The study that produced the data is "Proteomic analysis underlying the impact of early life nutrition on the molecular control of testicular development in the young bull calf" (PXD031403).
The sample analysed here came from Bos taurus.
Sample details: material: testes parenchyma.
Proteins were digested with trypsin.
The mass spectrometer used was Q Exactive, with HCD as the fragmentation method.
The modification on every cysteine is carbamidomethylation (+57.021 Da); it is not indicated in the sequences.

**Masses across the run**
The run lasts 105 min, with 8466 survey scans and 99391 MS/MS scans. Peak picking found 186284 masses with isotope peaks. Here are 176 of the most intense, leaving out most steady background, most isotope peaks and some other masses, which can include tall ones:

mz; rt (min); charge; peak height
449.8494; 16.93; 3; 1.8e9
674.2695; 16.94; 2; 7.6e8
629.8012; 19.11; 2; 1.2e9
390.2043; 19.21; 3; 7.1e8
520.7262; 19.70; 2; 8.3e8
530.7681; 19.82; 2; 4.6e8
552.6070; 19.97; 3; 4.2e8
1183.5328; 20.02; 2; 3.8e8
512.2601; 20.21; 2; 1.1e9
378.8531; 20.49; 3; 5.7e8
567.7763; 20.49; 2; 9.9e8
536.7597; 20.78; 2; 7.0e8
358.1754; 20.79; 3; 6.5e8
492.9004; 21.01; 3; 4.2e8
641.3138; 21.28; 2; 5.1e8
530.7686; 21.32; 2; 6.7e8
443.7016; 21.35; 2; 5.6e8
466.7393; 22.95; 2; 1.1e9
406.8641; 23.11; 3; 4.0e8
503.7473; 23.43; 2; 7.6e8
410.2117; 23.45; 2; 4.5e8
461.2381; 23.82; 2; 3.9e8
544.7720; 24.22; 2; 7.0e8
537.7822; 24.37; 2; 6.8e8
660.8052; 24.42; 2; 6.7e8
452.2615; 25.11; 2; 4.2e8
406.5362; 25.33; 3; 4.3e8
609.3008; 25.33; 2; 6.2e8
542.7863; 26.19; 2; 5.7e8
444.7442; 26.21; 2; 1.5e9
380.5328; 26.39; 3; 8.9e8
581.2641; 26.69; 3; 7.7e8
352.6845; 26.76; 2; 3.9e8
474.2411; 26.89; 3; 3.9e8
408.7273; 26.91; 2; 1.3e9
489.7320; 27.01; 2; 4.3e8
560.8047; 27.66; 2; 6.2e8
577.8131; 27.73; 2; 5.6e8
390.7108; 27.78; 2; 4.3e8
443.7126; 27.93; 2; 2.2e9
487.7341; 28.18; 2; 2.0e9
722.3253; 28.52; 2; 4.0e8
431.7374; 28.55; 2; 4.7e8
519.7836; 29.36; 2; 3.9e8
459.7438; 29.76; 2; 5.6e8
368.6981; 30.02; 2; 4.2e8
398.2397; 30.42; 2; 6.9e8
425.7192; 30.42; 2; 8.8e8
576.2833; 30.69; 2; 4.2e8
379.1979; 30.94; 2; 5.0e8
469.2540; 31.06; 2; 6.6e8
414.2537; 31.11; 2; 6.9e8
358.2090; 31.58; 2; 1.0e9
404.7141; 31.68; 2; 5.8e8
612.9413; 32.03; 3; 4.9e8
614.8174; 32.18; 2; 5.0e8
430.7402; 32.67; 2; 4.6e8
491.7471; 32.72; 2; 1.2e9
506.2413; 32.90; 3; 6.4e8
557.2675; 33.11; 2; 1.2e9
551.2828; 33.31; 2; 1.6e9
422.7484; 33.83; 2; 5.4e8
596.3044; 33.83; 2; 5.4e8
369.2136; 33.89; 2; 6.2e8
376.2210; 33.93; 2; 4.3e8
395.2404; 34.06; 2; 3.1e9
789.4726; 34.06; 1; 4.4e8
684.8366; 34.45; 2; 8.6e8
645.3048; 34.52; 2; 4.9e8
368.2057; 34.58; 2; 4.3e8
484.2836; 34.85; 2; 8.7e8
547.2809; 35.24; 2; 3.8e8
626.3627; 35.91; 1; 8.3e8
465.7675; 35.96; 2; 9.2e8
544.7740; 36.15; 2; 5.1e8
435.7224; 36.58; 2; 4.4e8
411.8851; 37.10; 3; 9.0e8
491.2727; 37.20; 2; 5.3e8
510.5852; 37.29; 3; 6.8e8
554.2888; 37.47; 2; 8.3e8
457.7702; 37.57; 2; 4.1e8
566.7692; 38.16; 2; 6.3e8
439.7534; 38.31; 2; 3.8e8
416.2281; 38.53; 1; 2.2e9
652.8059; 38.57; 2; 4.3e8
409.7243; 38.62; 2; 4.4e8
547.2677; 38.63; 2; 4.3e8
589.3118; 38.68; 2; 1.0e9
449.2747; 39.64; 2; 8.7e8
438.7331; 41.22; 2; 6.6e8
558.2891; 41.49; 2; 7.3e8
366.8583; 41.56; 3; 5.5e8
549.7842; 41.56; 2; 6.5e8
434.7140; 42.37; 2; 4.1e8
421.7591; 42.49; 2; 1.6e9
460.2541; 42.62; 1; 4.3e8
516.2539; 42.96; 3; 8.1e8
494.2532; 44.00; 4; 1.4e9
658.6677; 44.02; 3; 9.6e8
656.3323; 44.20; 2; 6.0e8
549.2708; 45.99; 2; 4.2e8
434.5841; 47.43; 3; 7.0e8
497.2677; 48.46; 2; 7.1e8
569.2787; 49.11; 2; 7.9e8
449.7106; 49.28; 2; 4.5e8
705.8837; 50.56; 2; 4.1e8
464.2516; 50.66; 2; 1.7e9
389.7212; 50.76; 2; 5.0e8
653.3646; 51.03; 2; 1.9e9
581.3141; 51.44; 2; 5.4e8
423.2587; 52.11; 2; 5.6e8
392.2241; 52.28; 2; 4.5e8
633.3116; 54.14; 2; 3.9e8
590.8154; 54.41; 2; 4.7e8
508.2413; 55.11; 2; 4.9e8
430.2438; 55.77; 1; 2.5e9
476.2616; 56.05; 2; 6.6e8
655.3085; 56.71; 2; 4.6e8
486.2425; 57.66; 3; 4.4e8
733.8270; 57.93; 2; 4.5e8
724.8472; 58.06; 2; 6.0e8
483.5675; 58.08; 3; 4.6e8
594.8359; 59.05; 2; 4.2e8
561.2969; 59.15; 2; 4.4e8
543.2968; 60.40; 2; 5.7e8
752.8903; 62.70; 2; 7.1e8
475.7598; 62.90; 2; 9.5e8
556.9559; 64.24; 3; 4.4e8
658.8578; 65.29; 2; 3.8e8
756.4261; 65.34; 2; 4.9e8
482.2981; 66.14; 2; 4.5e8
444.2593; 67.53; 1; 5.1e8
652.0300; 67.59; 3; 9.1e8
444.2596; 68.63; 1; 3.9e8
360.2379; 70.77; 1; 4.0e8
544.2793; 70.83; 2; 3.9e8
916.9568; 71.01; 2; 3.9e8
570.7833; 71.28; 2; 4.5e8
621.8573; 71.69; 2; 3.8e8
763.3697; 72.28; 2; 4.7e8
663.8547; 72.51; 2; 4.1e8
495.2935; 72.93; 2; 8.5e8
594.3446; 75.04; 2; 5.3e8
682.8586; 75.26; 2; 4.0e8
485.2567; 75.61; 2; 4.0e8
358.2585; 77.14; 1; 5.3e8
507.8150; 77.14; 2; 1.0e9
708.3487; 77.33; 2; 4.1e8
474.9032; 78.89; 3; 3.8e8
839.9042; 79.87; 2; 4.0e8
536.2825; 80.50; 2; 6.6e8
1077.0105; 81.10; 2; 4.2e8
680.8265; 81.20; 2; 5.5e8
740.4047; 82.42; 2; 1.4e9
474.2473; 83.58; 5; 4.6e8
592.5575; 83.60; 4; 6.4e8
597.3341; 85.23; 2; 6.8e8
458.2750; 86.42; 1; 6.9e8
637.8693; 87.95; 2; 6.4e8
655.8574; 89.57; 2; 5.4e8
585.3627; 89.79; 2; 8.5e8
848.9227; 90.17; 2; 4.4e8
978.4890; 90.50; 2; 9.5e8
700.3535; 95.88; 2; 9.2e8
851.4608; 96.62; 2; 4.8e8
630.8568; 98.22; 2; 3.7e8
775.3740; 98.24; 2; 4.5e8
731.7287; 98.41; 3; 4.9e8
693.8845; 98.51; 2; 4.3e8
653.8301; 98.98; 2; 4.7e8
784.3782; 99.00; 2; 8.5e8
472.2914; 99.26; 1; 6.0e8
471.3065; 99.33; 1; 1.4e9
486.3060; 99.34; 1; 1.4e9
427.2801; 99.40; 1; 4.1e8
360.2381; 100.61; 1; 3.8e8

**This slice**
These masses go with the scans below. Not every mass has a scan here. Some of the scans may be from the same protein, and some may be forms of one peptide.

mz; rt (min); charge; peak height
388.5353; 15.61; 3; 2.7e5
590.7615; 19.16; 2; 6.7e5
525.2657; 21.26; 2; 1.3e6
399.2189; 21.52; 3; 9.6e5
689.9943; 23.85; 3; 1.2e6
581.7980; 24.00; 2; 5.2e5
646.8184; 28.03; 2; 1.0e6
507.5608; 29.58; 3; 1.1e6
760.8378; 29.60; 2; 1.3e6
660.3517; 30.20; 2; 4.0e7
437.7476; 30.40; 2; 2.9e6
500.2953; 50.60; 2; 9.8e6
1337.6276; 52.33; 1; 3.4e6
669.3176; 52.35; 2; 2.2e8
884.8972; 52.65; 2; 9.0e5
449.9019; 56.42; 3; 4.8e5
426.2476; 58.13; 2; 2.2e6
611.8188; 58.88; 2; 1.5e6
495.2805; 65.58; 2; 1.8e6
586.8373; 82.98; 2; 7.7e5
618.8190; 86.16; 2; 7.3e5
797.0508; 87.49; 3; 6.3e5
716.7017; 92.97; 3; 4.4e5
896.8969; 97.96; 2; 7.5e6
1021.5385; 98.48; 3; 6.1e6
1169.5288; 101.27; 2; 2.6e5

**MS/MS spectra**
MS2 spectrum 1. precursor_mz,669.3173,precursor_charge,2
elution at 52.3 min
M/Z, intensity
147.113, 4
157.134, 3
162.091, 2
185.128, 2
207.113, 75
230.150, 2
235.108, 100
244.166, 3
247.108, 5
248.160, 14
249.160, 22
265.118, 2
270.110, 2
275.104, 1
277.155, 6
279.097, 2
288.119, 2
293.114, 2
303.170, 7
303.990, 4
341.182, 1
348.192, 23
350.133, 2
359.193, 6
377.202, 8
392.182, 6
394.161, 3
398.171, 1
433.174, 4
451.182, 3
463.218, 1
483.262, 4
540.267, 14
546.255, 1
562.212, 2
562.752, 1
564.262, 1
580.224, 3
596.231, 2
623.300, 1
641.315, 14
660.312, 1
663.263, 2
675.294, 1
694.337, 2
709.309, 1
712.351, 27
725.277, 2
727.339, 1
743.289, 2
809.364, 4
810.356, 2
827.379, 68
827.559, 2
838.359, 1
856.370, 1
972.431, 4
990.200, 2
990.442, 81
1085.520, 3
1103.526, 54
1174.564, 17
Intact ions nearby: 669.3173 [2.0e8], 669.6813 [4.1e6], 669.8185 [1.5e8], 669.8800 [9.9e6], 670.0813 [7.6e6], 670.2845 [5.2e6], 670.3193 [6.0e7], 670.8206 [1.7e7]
Plausible peptides: {"YALYDATYETK": 0.99}
Source protein: Cofilin-1 (CFL1, Q5E9F7) (or a close relative)
Peak labels: 147.113 = y(1), 157.134 = int. AL-CO, 185.128 = int. AL, 207.113 = a(2), 230.150 = y(2)-H2O, 235.108 = b(2), 247.108 = int. TY-H2O, 248.160 = y(2), 249.160 = int. LY-CO, 265.118 = int. TY, 270.110 = int. DAT-H2O, 275.104 = int. YE-H2O, 277.155 = int. LY, 279.097 = int. YD, 288.119 = int. DAT, 293.114 = int. YE, 348.192 = b(3), 350.133 = int. YDA, 359.193 = y(3)-H2O, 377.202 = y(3), 392.182 = int. LYD, 394.161 = int. TYE, 451.182 = int. YDAT, 463.218 = int. ALYD, 540.267 = y(4), 623.300 = y(5)-H2O, 641.315 = y(5), 660.312 = parent-H2O++, 694.337 = y(6)-H2O, 712.351 = y(6), 809.364 = y(7)-H2O, 810.356 = y(7)-NH3, 827.379 = y(7), 972.431 = y(8)-H2O, 990.442 = y(8), 1085.520 = y(9)-H2O, 1103.526 = y(9), 1174.564 = y(10)

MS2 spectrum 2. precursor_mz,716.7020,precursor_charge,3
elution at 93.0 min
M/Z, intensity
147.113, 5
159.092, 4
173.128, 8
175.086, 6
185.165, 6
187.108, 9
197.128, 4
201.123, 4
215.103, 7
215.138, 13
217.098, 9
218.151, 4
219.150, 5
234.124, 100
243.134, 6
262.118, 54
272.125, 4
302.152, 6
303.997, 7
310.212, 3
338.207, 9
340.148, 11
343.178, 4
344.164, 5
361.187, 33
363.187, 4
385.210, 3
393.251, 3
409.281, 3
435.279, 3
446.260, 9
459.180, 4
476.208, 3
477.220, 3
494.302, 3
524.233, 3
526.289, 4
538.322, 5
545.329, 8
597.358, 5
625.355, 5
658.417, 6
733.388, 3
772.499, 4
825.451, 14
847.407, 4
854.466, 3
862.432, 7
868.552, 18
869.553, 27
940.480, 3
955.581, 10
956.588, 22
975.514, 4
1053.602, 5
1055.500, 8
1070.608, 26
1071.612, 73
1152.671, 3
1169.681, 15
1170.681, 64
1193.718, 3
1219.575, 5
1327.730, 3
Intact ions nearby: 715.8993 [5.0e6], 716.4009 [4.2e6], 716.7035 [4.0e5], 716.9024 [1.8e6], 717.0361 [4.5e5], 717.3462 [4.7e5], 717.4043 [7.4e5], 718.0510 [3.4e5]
Plausible peptides: {"EILVGDVGQT(-h2o)VDDPYATFVK": 0.20, "EILVGD(-h2o)VGQTVDDPYATFVK": 0.15}
The site of the modification is ambiguous.
Source protein: Cofilin-1 (CFL1, Q5E9F7), if the peptide is right
Peak labels (first sequence): 147.113 = y(1), 197.128 = y(3)++, 215.138 = a(2), 243.134 = b(2), 338.207 = b(3)-H2O, 393.251 = y(3), 494.302 = y(4), 825.451 = y(7), 847.407 = y(16)++, 940.480 = y(8), 1055.500 = y(9)

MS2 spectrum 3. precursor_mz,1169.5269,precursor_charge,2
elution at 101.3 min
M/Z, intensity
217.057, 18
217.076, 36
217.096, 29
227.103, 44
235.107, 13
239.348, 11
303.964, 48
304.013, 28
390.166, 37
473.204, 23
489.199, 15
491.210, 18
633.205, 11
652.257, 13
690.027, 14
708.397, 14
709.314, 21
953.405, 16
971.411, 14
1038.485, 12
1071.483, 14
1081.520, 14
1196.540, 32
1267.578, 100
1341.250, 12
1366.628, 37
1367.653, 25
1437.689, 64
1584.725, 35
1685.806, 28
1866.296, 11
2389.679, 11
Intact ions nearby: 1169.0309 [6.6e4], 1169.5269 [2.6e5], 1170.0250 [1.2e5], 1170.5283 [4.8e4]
Plausible peptides: unassigned
A peptide near this m/z would explain some peaks: DFPEYTFAVADEEDFATELK (2+, m/z 1169.03): 489.199 = b(4), 652.257 = b(5), 708.397 = y(6), 971.411 = b(8), 1196.540 = y(10), 1366.628 = y(12)

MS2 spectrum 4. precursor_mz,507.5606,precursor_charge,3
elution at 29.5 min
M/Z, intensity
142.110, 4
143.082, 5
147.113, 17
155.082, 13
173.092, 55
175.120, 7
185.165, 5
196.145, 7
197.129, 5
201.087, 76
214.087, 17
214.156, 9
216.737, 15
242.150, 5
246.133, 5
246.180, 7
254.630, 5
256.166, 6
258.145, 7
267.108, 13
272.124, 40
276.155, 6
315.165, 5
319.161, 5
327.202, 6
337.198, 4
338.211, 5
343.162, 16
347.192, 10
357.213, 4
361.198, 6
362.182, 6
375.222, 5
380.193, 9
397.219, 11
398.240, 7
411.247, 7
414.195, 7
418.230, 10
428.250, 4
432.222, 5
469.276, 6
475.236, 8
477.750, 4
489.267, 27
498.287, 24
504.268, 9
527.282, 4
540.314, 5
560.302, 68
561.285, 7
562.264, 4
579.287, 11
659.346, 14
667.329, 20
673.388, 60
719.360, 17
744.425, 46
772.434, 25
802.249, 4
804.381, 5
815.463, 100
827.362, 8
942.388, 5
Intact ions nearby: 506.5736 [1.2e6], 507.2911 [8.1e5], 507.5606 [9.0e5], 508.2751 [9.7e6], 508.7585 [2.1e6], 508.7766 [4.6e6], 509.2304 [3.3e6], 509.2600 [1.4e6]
Plausible peptides: {"HELQAN(deam)CYEEVK": 0.90}
Source protein: Cofilin-1 (CFL1, Q5E9F7)
Peak labels: 147.113 = y(1), 246.180 = y(2), 254.630 = b(4)++, 267.108 = b(2), 357.213 = y(3)-H2O, 362.182 = b(3)-H2O, 375.222 = y(3), 380.193 = b(3), 504.268 = y(4), 562.264 = b(5)-NH3, 579.287 = b(5), 667.329 = y(5), 827.362 = y(6), 942.388 = y(7)

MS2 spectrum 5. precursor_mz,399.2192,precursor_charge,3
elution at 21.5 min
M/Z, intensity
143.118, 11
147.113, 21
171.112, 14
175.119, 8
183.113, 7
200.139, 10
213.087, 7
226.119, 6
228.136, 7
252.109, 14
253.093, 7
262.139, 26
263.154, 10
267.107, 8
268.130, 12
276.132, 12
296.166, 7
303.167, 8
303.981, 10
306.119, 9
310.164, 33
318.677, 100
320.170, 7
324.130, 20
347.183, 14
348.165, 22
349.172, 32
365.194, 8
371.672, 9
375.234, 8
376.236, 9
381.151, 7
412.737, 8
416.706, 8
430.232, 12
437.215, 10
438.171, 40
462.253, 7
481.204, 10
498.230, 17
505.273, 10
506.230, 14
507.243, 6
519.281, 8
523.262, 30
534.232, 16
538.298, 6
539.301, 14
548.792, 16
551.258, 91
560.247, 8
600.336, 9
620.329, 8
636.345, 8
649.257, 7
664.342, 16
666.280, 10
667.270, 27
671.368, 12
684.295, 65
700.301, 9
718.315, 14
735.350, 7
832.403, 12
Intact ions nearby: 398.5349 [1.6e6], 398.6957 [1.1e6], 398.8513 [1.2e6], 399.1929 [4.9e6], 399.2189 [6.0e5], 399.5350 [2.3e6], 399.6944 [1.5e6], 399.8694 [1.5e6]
Plausible peptides: {"VSGQHVEIQAK": 0.90}
Source protein: Repulsive guidance molecule BMP co-receptor a (RGMA, E1BFA9)
Peak labels: 147.113 = y(1), 200.139 = y(2)-H2O, 226.119 = b(3)-H2O, 412.737 = y(7)++, 505.273 = y(9)++, 548.792 = y(10)++

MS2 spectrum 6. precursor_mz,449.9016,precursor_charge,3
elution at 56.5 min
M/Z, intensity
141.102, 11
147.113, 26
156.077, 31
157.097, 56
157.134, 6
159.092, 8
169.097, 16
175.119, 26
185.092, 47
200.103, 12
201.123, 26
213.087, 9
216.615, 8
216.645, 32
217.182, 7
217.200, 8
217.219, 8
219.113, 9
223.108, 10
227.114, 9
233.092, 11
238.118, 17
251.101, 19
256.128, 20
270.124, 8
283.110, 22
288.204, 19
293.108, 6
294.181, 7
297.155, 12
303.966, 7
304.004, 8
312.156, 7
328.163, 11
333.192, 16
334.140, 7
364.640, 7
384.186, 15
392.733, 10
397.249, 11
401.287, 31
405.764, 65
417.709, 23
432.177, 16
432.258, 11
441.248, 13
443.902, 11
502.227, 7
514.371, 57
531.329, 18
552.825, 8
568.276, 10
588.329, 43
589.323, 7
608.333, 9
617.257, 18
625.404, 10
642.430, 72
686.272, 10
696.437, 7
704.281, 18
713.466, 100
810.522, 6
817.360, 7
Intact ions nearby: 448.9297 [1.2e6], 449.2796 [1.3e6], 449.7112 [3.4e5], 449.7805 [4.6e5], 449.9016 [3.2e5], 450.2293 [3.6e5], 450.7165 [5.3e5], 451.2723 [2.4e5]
Plausible peptides: {"RTEDDSLVVWK": 0.90}
Source protein: Serine/threonine-protein kinase Nek9 (NEK9, F1MM88)
Peak labels: 147.113 = y(1), 159.092 = immonium W, 333.192 = y(2), 432.258 = y(3), 443.902 = parent-H2O+++, 502.227 = b(4), 531.329 = y(4), 617.257 = b(5), 686.272 = b(6)-H2O, 704.281 = b(6), 817.360 = b(7)
Another precursor seems to contribute: SPAQILLR (2+, m/z 449.28): 175.119 = y(1), 185.092 = b(2), 256.128 = b(3), 288.204 = y(2), 384.186 = b(4), 401.287 = y(3), 514.371 = y(4), 642.430 = y(5), 713.466 = y(6), 810.522 = y(7)

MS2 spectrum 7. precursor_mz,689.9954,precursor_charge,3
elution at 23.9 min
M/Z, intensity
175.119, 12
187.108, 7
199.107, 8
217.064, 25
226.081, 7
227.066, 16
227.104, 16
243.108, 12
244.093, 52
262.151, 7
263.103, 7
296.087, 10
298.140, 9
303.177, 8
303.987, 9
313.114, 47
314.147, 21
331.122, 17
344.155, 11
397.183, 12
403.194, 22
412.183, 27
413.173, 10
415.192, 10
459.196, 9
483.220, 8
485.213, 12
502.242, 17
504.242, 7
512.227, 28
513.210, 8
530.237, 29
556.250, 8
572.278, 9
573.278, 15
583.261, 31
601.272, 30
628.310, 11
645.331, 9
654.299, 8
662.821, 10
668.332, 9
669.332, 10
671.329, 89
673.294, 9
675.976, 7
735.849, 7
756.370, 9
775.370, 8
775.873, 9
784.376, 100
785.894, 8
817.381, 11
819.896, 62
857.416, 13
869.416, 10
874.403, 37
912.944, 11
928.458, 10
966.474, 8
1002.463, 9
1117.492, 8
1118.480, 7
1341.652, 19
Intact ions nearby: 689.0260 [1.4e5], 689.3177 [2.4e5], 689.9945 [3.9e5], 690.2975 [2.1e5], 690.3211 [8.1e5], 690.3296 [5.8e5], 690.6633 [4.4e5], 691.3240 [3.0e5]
Plausible peptides: {"DQSVAPEPTSQATQSQTHR": 0.99}
Source protein: Mediator of DNA damage checkpoint protein 1 (MDC1, E1BI26)
Peak labels: 175.119 = y(1), 187.108 = int. SV, 199.107 = int. PT, 226.081 = b(2)-H2O, 227.066 = b(2)-NH3, 227.104 = int. PE, 244.093 = b(2), 298.140 = int. APE, 313.114 = b(3)-H2O, 331.122 = b(3), 344.155 = int. QSQ, 412.183 = b(4)-H2O, 413.173 = b(4)-NH3, 483.220 = b(5)-H2O, 572.278 = y(10)++, 628.310 = y(5), 662.821 = y(12)-NH3++, 671.329 = y(12)++, 735.849 = y(13)++, 756.370 = y(6), 775.370 = y(14)-H2O++, 775.873 = y(14)-NH3++, 784.376 = y(14)++, 819.896 = y(15)++, 857.416 = y(7), 869.416 = y(16)++, 912.944 = y(17)++, 928.458 = y(8), 1341.652 = y(12)

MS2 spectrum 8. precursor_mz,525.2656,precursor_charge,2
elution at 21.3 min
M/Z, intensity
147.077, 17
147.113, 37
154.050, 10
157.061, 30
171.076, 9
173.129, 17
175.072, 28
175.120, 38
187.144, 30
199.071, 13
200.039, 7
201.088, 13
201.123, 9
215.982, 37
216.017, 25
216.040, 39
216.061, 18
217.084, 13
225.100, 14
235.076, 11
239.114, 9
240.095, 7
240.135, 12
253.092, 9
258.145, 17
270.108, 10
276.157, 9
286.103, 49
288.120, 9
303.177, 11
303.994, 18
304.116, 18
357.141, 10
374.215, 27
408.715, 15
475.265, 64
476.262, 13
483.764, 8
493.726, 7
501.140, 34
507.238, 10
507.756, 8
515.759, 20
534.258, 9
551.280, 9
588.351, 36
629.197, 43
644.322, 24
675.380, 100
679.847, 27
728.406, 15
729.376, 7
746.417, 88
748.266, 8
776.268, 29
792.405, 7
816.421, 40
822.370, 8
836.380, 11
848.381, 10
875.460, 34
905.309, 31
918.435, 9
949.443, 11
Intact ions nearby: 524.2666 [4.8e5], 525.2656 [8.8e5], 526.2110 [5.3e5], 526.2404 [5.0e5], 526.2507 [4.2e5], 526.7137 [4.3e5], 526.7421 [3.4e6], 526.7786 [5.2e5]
Plausible peptides: {"SSEASLTAQR": 0.99}
Source protein: BRCA1-associated protein (BRAP, A6H716)
Peak labels: 147.077 = a(2), 157.061 = b(2)-H2O, 173.129 = int. SL-CO, 175.072 = b(2), 175.120 = y(1), 199.071 = int. SE-H2O, 201.088 = int. EA, 201.123 = int. SL, 217.084 = int. SE, 270.108 = int. SEA-H2O, 286.103 = b(3)-H2O, 288.120 = int. SEA, 303.177 = y(2), 304.116 = b(3), 357.141 = b(4)-H2O, 374.215 = y(3), 475.265 = y(4), 588.351 = y(5), 675.380 = y(6), 728.406 = y(7)-H2O, 746.417 = y(7), 875.460 = y(8)

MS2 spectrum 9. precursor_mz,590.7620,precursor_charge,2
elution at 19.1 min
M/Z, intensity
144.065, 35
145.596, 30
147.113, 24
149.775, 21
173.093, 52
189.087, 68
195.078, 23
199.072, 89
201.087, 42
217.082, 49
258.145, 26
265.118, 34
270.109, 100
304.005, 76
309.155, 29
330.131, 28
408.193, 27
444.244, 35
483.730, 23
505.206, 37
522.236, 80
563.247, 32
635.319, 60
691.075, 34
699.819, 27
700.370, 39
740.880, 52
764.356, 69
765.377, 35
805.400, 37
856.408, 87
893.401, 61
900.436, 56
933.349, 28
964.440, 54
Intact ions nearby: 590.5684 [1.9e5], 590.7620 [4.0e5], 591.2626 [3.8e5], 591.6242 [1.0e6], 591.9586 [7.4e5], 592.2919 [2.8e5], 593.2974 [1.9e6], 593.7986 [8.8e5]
Plausible peptides: {"DTAEEINNM(ox)K": 0.99}
Source protein: BRCA1-associated protein (BRAP, A6H716)
Peak labels: 147.113 = y(1), 173.093 = int. TA, 189.087 = a(2), 199.072 = b(2)-H2O, 201.087 = int. AE, 217.082 = b(2), 270.109 = b(3)-H2O, 330.131 = int. AEE, 408.193 = y(3), 505.206 = y(4)-NH3, 522.236 = y(4), 635.319 = y(5), 764.356 = y(6), 893.401 = y(7), 964.440 = y(8)

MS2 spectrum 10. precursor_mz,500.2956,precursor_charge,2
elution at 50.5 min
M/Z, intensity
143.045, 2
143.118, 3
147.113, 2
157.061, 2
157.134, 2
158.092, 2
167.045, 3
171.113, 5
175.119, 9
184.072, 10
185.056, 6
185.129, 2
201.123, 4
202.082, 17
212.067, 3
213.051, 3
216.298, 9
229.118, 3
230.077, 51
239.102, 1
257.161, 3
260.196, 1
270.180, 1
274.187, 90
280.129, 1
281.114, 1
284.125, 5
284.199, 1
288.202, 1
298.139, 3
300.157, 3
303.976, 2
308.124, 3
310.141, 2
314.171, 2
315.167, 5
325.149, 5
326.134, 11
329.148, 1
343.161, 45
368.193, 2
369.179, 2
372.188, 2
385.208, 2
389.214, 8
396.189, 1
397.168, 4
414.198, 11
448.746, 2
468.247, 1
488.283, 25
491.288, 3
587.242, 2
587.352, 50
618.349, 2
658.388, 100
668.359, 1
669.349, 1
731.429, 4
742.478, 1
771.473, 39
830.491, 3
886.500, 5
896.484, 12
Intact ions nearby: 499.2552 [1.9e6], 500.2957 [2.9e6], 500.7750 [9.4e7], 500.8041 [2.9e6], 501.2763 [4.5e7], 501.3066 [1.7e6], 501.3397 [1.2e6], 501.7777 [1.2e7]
Plausible peptides: {"LDAVLAELR": 0.90, "LDALVAELR": 0.05}
Two adjacent residues could be the other way round.
Source protein: Hexosyltransferase (B3GALT6, F1MVH6)
Peak labels (first sequence): 158.092 = y(1)-NH3, 175.119 = y(1), 201.123 = a(2), 229.118 = b(2), 288.202 = y(2), 300.157 = b(3), 488.283 = y(4), 491.288 = parent-H2O++, 771.473 = y(7), 886.500 = y(8)
Another precursor seems to contribute: NDLAVVDVR (2+, m/z 500.77): 230.077 = b(2), 274.187 = y(2), 343.161 = b(3), 389.214 = y(3), 414.198 = b(4), 587.352 = y(5), 658.388 = y(6)

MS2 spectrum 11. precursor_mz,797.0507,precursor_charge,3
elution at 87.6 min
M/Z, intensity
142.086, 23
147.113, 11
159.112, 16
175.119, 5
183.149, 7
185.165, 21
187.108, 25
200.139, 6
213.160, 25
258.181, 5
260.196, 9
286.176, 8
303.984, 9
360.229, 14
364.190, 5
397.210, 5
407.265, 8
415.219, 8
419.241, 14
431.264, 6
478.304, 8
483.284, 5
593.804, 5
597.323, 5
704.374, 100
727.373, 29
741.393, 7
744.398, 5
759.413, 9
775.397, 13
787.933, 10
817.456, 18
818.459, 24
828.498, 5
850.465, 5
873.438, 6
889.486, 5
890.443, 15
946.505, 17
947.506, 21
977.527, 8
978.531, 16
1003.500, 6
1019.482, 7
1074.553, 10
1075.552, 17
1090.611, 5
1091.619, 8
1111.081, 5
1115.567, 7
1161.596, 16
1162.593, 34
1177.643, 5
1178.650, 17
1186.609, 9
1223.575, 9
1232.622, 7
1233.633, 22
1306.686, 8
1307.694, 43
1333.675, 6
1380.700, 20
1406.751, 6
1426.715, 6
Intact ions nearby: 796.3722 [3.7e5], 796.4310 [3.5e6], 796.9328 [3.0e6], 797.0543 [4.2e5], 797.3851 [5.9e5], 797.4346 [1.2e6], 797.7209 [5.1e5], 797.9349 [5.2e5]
Plausible peptides: {"LPPEPGLPDSYGFEYPSDVGPR": 0.90}
Source protein: Ribonucleoprotein PTB-binding 1 (RAVER1, A0A3Q1MGH1)
Peak labels: 175.119 = y(1), 183.149 = a(2), 364.190 = y(7)++, 727.373 = y(7), 890.443 = y(8), 1003.500 = b(10), 1019.482 = y(9), 1223.575 = b(12)

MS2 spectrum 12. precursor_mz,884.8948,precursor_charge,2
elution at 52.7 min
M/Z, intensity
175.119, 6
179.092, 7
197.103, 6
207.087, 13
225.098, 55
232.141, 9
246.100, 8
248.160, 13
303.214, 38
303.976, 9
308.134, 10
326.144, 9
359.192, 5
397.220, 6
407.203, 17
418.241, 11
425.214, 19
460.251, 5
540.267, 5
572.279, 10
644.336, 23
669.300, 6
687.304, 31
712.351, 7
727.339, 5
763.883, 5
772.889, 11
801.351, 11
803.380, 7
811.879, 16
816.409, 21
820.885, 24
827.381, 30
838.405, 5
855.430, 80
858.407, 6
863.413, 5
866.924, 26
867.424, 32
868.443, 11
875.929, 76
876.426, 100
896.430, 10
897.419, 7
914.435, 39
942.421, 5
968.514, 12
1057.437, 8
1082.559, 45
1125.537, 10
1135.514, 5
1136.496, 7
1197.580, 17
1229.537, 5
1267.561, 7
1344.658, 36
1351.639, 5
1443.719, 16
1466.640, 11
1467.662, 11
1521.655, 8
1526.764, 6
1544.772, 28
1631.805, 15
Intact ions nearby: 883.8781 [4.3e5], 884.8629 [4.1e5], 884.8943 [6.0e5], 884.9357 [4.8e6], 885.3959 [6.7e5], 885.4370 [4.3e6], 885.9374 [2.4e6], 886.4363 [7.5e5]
Compared with scan 1, the neutral mass is about 431.15 Da heavier. Shared peaks include that scan's y(2), y(4), y(6) and y(7).
Plausible peptides: {"DCRYALYDATYETK": 0.90}
Source protein: Cofilin-1 (CFL1, Q5E9F7) (or a close relative)
Peak labels: 248.160 = y(2), 359.192 = y(3)-H2O, 540.267 = y(4), 712.351 = y(6), 827.381 = y(7), 942.421 = b(7), 1057.437 = b(8), 1229.537 = b(10), 1521.655 = b(12)
Another precursor seems to contribute: HSTVFDNLPNPEDRK (2+, m/z 884.94): 225.098 = b(2), 303.214 = y(2), 326.144 = b(3), 418.241 = y(3), 425.214 = b(4), 644.336 = y(5), 801.351 = b(7), 855.430 = y(7), 914.435 = b(8), 968.514 = y(8), 1082.559 = y(9), 1125.537 = b(10), 1197.580 = y(10), 1344.658 = y(11), 1351.639 = b(12), 1443.719 = y(12), 1544.772 = y(13), 1631.805 = y(14)

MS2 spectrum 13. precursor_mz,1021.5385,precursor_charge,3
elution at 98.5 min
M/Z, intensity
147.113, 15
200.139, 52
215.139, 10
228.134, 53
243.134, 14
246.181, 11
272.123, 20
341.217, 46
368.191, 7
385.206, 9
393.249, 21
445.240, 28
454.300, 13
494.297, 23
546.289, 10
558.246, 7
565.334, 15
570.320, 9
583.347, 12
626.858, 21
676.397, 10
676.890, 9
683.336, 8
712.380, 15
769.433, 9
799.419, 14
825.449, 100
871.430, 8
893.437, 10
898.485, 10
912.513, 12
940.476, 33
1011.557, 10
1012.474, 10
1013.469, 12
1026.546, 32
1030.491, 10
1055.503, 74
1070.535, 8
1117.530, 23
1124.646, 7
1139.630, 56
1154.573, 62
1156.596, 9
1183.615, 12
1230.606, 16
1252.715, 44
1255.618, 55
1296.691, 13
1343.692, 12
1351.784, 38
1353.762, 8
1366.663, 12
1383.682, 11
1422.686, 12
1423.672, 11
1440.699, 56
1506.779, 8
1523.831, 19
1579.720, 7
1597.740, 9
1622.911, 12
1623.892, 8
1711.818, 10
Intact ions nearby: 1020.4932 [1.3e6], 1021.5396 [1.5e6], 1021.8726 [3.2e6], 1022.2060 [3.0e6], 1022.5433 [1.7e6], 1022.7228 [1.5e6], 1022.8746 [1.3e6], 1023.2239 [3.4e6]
Plausible peptides: {"NIILEEGKEILVGDVGQTVDDPYATFVK": 0.99}
Source protein: Cofilin-1 (CFL1, Q5E9F7)
Peak labels: 147.113 = y(1), 200.139 = a(2), 215.139 = int. LE-CO, 228.134 = b(2), 243.134 = int. LE, 246.181 = y(2), 272.123 = int. VGD, 341.217 = b(3), 385.206 = int. LVGD, 393.249 = y(3), 454.300 = b(4), 494.297 = y(4), 565.334 = y(5), 570.320 = b(10)++, 583.347 = b(5), 626.858 = b(11)++, 676.397 = b(12)++, 683.336 = y(12)-H2O++, 712.380 = b(6), 825.449 = y(7), 940.476 = y(8), 1026.546 = b(9), 1055.503 = y(9), 1139.630 = b(10), 1154.573 = y(10), 1252.715 = b(11), 1255.618 = y(11), 1351.784 = b(12), 1366.663 = y(12)-NH3, 1383.682 = y(12), 1422.686 = y(13)-H2O, 1423.672 = y(13)-NH3, 1440.699 = y(13), 1523.831 = b(14), 1622.911 = b(15), 1711.818 = y(16)

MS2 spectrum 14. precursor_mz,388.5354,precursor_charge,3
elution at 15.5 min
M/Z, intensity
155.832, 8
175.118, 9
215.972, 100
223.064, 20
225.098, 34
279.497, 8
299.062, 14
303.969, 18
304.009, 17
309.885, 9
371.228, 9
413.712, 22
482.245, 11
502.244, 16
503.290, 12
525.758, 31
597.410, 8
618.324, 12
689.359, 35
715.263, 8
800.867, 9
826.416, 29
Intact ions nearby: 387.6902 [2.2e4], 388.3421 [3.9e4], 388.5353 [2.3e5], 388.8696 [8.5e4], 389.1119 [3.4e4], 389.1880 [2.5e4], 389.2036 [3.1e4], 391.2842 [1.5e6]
Plausible peptides: {"ISHHADNTLR": 0.99}
Source protein: A disintegrin and metalloproteinase with thrombospondin motifs 7 (ADAMTS7, F1N2M2)
Peak labels: 175.118 = y(1), 413.712 = y(7)++, 482.245 = y(8)++, 503.290 = y(4), 525.758 = y(9)++, 618.324 = y(5), 689.359 = y(6), 826.416 = y(7)

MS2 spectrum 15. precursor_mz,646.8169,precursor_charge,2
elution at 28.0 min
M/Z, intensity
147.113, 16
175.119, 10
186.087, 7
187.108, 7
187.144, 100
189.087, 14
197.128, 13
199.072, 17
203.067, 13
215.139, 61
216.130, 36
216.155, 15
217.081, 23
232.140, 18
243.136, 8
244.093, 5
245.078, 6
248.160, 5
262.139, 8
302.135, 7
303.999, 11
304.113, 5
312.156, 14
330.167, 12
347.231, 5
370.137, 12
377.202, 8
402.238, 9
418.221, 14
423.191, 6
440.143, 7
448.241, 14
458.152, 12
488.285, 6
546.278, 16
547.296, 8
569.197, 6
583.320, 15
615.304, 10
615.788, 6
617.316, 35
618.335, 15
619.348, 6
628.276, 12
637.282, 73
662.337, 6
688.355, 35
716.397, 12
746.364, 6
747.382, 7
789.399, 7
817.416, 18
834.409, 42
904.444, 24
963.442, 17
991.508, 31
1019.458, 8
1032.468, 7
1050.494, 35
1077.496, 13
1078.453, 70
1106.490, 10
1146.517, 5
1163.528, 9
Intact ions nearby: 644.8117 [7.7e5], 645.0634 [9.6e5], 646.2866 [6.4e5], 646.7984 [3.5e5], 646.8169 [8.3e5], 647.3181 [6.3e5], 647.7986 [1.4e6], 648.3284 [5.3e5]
Plausible peptides: {"EISESEAVATEK": 0.90}
Source protein: DNA excision repair protein ERCC-5 (ERCC5, Q3B7N6)
Peak labels: 147.113 = y(1), 215.139 = a(2), 243.136 = b(2), 302.135 = int. ATE, 304.113 = int. SES, 312.156 = b(3)-H2O, 330.167 = b(3), 377.202 = y(3), 448.241 = y(4), 618.335 = y(6), 747.382 = y(7), 834.409 = y(8), 1032.468 = y(10)-H2O, 1050.494 = y(10), 1146.517 = b(11)

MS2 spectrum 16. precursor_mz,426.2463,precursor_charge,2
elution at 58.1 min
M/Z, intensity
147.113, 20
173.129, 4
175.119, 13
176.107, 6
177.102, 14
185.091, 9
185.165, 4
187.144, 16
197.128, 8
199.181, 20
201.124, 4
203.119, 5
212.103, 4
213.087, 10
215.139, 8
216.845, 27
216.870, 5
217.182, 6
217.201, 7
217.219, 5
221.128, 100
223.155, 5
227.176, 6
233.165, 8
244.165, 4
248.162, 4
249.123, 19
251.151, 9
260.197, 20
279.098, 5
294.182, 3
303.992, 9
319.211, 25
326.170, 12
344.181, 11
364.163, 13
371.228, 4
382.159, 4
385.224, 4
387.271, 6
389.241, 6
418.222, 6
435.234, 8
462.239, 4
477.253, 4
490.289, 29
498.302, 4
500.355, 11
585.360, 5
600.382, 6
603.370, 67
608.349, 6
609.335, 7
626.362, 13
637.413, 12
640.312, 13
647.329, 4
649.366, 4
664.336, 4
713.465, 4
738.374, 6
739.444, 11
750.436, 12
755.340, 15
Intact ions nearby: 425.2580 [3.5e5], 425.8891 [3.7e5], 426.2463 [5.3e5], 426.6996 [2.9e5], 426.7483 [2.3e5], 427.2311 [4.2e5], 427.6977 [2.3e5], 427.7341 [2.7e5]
Plausible peptides: {"TFITELK": 0.99}
Source protein: 25/26-hydroxycholesterol 7alpha-hydroxylase (CYP7B1, E1BAX6)
Peak labels: 147.113 = y(1), 221.128 = a(2), 249.123 = b(2), 260.197 = y(2), 326.170 = int. ITE-H2O, 344.181 = int. ITE, 371.228 = y(3)-H2O, 389.241 = y(3), 490.289 = y(4), 585.360 = y(5)-H2O, 603.370 = y(5), 750.436 = y(6)

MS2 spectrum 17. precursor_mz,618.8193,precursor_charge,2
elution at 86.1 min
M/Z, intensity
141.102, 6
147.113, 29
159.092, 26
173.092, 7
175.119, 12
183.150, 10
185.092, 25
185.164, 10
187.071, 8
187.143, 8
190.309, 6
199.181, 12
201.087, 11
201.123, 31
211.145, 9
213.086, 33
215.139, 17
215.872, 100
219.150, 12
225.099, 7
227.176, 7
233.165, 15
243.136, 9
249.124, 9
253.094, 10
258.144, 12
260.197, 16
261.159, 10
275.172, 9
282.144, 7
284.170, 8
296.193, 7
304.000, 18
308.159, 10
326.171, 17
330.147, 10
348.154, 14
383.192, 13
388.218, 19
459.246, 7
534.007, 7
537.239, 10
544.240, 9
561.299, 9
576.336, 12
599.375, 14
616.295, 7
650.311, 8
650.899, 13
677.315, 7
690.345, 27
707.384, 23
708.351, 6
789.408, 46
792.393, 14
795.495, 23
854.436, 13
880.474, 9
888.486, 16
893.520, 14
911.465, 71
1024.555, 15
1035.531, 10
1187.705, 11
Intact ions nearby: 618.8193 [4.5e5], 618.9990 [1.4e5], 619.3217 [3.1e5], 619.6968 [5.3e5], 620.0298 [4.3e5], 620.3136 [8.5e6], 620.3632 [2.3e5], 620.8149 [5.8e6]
Plausible peptides: {"DPLGFMTSLQK": 0.99}
Source protein: 25/26-hydroxycholesterol 7alpha-hydroxylase (CYP7B1, E1BAX6)
Peak labels: 147.113 = y(1), 185.092 = a(2), 213.086 = b(2), 258.144 = y(2)-NH3, 275.172 = y(2), 308.159 = b(3)-H2O, 326.171 = b(3), 383.192 = b(4), 561.299 = y(10)++, 576.336 = y(5), 690.345 = y(6)-NH3, 707.384 = y(6), 854.436 = y(7), 911.465 = y(8), 1024.555 = y(9)

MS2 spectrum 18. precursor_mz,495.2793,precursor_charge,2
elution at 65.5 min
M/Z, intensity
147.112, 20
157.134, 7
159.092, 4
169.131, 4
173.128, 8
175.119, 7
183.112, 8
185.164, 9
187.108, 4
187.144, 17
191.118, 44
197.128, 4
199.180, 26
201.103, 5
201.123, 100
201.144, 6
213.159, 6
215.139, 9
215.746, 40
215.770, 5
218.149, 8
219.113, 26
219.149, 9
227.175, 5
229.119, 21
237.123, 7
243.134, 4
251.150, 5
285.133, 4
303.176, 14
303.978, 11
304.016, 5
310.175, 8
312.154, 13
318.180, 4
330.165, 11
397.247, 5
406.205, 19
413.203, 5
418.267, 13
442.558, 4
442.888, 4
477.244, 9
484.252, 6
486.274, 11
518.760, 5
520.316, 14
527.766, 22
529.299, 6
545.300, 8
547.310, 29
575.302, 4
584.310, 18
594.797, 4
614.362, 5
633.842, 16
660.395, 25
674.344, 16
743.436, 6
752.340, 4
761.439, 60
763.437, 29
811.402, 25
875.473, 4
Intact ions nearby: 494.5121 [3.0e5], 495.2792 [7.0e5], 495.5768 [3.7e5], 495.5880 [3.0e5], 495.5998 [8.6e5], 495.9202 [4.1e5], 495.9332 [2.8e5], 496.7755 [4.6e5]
Plausible peptides: {"DLTIESLAK": 0.99}
Source protein: 25/26-hydroxycholesterol 7alpha-hydroxylase (CYP7B1, E1BAX6)
Peak labels: 147.112 = y(1), 201.123 = a(2), 218.149 = y(2), 229.119 = b(2), 312.154 = b(3)-H2O, 330.165 = b(3), 418.267 = y(4), 486.274 = parent-H2O++, 529.299 = y(5)-H2O, 547.310 = y(5), 660.395 = y(6), 743.436 = y(7)-H2O, 761.439 = y(7)

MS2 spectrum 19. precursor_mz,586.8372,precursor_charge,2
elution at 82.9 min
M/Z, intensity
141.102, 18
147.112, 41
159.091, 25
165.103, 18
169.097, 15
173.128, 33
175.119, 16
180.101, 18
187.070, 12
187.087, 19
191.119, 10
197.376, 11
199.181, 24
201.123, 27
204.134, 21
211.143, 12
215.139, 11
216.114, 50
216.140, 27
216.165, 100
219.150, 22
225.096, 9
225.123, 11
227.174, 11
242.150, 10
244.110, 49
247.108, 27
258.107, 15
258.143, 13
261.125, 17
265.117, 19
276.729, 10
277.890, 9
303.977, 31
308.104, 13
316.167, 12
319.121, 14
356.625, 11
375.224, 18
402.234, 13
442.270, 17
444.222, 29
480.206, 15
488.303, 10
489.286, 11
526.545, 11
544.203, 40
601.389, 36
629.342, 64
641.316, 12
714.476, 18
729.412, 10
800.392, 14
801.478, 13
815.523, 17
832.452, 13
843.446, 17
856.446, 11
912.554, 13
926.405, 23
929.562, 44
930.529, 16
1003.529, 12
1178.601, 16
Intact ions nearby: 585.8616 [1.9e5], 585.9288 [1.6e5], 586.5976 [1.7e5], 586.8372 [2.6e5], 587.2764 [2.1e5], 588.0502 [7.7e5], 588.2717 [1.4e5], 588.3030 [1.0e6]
Plausible peptides: {"GWNTILIVEK": 0.99}
Source protein: Serine/threonine-protein kinase Nek9 (NEK9, F1MM88)
Peak labels: 147.112 = y(1), 159.091 = immonium W, 216.114 = a(2), 244.110 = b(2), 258.143 = y(2)-H2O, 375.224 = y(3), 488.303 = y(4), 601.389 = y(5), 714.476 = y(6), 815.523 = y(7), 929.562 = y(8)

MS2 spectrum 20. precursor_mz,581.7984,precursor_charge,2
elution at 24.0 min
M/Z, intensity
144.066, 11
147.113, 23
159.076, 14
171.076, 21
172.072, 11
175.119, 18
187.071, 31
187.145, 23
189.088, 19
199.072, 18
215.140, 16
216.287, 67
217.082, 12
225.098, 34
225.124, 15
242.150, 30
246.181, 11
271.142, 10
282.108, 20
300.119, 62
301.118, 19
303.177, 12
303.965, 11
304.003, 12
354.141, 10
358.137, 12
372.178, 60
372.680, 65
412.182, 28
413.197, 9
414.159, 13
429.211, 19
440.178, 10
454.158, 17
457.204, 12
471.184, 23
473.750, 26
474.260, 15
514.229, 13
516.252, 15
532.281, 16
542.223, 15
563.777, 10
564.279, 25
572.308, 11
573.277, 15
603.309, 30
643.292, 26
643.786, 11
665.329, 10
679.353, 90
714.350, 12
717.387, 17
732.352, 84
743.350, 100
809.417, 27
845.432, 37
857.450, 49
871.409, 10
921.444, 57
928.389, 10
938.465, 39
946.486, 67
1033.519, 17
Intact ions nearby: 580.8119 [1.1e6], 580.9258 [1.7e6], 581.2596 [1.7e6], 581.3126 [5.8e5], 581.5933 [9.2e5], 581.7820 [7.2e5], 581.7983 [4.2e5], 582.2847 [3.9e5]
Plausible peptides: {"LQGM(ox)SEVVQR": 0.90}
Source protein: 25/26-hydroxycholesterol 7alpha-hydroxylase (CYP7B1, E1BAX6)
Peak labels: 175.119 = y(1), 225.124 = b(2)-NH3, 242.150 = b(2), 303.177 = y(2), 516.252 = y(9)-H2O++, 717.387 = y(6), 857.450 = y(8)-CH4SO, 921.444 = y(8)

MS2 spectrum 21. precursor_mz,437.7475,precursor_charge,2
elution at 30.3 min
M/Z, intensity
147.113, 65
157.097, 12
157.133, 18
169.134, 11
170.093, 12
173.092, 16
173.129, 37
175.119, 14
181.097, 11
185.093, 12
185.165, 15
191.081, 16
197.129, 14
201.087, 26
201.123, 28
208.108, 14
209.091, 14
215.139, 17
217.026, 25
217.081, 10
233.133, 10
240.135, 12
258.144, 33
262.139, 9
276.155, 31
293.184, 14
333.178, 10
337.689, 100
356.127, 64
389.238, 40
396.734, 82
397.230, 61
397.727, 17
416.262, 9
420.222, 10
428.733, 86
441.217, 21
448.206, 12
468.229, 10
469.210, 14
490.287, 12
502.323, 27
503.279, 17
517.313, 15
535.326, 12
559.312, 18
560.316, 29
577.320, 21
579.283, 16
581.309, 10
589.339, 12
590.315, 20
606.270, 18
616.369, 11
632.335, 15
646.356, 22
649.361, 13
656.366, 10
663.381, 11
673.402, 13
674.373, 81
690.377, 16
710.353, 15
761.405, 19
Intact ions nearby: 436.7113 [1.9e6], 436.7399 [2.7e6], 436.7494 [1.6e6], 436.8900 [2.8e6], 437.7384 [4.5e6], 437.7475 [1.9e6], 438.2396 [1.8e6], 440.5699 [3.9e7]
Plausible peptides: {"LSPSLTEK": 0.98}
Source protein: Toll-like receptor 3 (tlr3, Q5TJ58)
Peak labels: 147.113 = y(1), 173.129 = a(2), 201.123 = b(2), 258.144 = y(2)-H2O, 276.155 = y(2), 337.689 = y(6)++, 490.287 = y(4), 559.312 = y(5)-H2O, 577.320 = y(5), 656.366 = y(6)-H2O, 674.373 = y(6), 761.405 = y(7)

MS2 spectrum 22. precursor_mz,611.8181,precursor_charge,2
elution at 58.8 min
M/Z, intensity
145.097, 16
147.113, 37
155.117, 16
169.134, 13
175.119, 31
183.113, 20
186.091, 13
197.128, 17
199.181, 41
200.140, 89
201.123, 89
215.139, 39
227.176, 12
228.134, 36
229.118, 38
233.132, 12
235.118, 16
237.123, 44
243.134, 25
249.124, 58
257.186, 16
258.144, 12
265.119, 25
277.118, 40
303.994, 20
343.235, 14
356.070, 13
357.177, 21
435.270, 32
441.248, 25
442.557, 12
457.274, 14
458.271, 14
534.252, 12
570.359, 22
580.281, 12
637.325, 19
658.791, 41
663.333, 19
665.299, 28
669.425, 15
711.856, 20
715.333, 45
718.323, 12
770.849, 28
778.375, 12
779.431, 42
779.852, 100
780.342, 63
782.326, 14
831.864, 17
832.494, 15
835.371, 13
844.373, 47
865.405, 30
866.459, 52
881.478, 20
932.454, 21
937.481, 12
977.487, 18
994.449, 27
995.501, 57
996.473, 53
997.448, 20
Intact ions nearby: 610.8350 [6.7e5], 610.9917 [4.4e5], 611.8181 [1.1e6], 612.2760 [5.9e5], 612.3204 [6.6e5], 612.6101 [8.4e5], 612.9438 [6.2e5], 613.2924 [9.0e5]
Plausible peptides: {"NLESPSSFTIK": 0.99}
Source protein: Cadherin-5 (CDH5, Q6URK6)
Peak labels: 147.113 = y(1), 200.140 = a(2), 228.134 = b(2), 343.235 = y(3)-H2O, 357.177 = b(3), 779.431 = y(7), 866.459 = y(8), 977.487 = y(9)-H2O, 995.501 = y(9)

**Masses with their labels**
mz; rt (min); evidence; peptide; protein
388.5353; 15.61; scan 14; ISHHADNTLR; ADAMTS7
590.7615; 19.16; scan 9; DTAEEINNM(ox)K; BRAP
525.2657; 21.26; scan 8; SSEASLTAQR; BRAP
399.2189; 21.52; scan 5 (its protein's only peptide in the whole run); VSGQHVEIQAK; RGMA (rests on one peptide)
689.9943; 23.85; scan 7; DQSVAPEPTSQATQSQTHR; MDC1
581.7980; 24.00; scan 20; LQGM(ox)SEVVQR; CYP7B1
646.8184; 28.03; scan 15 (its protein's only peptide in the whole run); EISESEAVATEK; ERCC5 (rests on one peptide)
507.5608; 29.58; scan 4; HELQAN(deam)CYEEVK; CFL1
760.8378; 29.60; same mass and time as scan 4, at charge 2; HELQAN(deam)CYEEVK; CFL1
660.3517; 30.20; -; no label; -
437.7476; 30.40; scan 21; LSPSLTEK; tlr3
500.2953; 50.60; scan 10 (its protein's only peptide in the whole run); LDAVLAELR; B3GALT6 (rests on one peptide)
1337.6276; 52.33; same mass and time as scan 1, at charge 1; YALYDATYETK; CFL1 (or a close relative)
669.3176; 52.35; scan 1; YALYDATYETK; CFL1 (or a close relative)
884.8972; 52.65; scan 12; DCRYALYDATYETK; CFL1 (or a close relative)
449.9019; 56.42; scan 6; RTEDDSLVVWK; NEK9
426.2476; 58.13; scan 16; TFITELK; CYP7B1
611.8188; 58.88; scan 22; NLESPSSFTIK; CDH5
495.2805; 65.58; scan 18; DLTIESLAK; CYP7B1
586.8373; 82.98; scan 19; GWNTILIVEK; NEK9
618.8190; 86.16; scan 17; DPLGFMTSLQK; CYP7B1
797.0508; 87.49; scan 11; LPPEPGLPDSYGFEYPSDVGPR; RAVER1
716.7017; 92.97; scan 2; EILVGDVGQT(-h2o)VDDPYATFVK (only a guess); CFL1, if the peptide is right
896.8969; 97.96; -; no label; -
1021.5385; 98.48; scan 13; NIILEEGKEILVGDVGQTVDDPYATFVK; CFL1
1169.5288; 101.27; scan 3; no label; -

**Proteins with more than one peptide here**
- Scans 1, 4, 12 and 13: 4 peptides of Cofilin-1 (CFL1, Q5E9F7). These scans cover residues 46-73, 79-92 and 133-144 of its 166 residues. 2 of the peptides could also come from a close relative. Scan 2 may belong here too.
- Scans 6 and 19: 2 peptides of Serine/threonine-protein kinase Nek9 (NEK9, F1MM88). These scans cover residues 71-81 and 729-738 of its 989 residues.
- Scans 8 and 9: 2 peptides of BRCA1-associated protein (BRAP, A6H716). These scans cover residues 93-102 and 433-442 of its 592 residues.
- Scans 16, 17, 18 and 20: 4 peptides of 25/26-hydroxycholesterol 7alpha-hydroxylase (CYP7B1, E1BAX6). These scans cover residues 70-80, 211-217 and 252-270 of its 510 residues.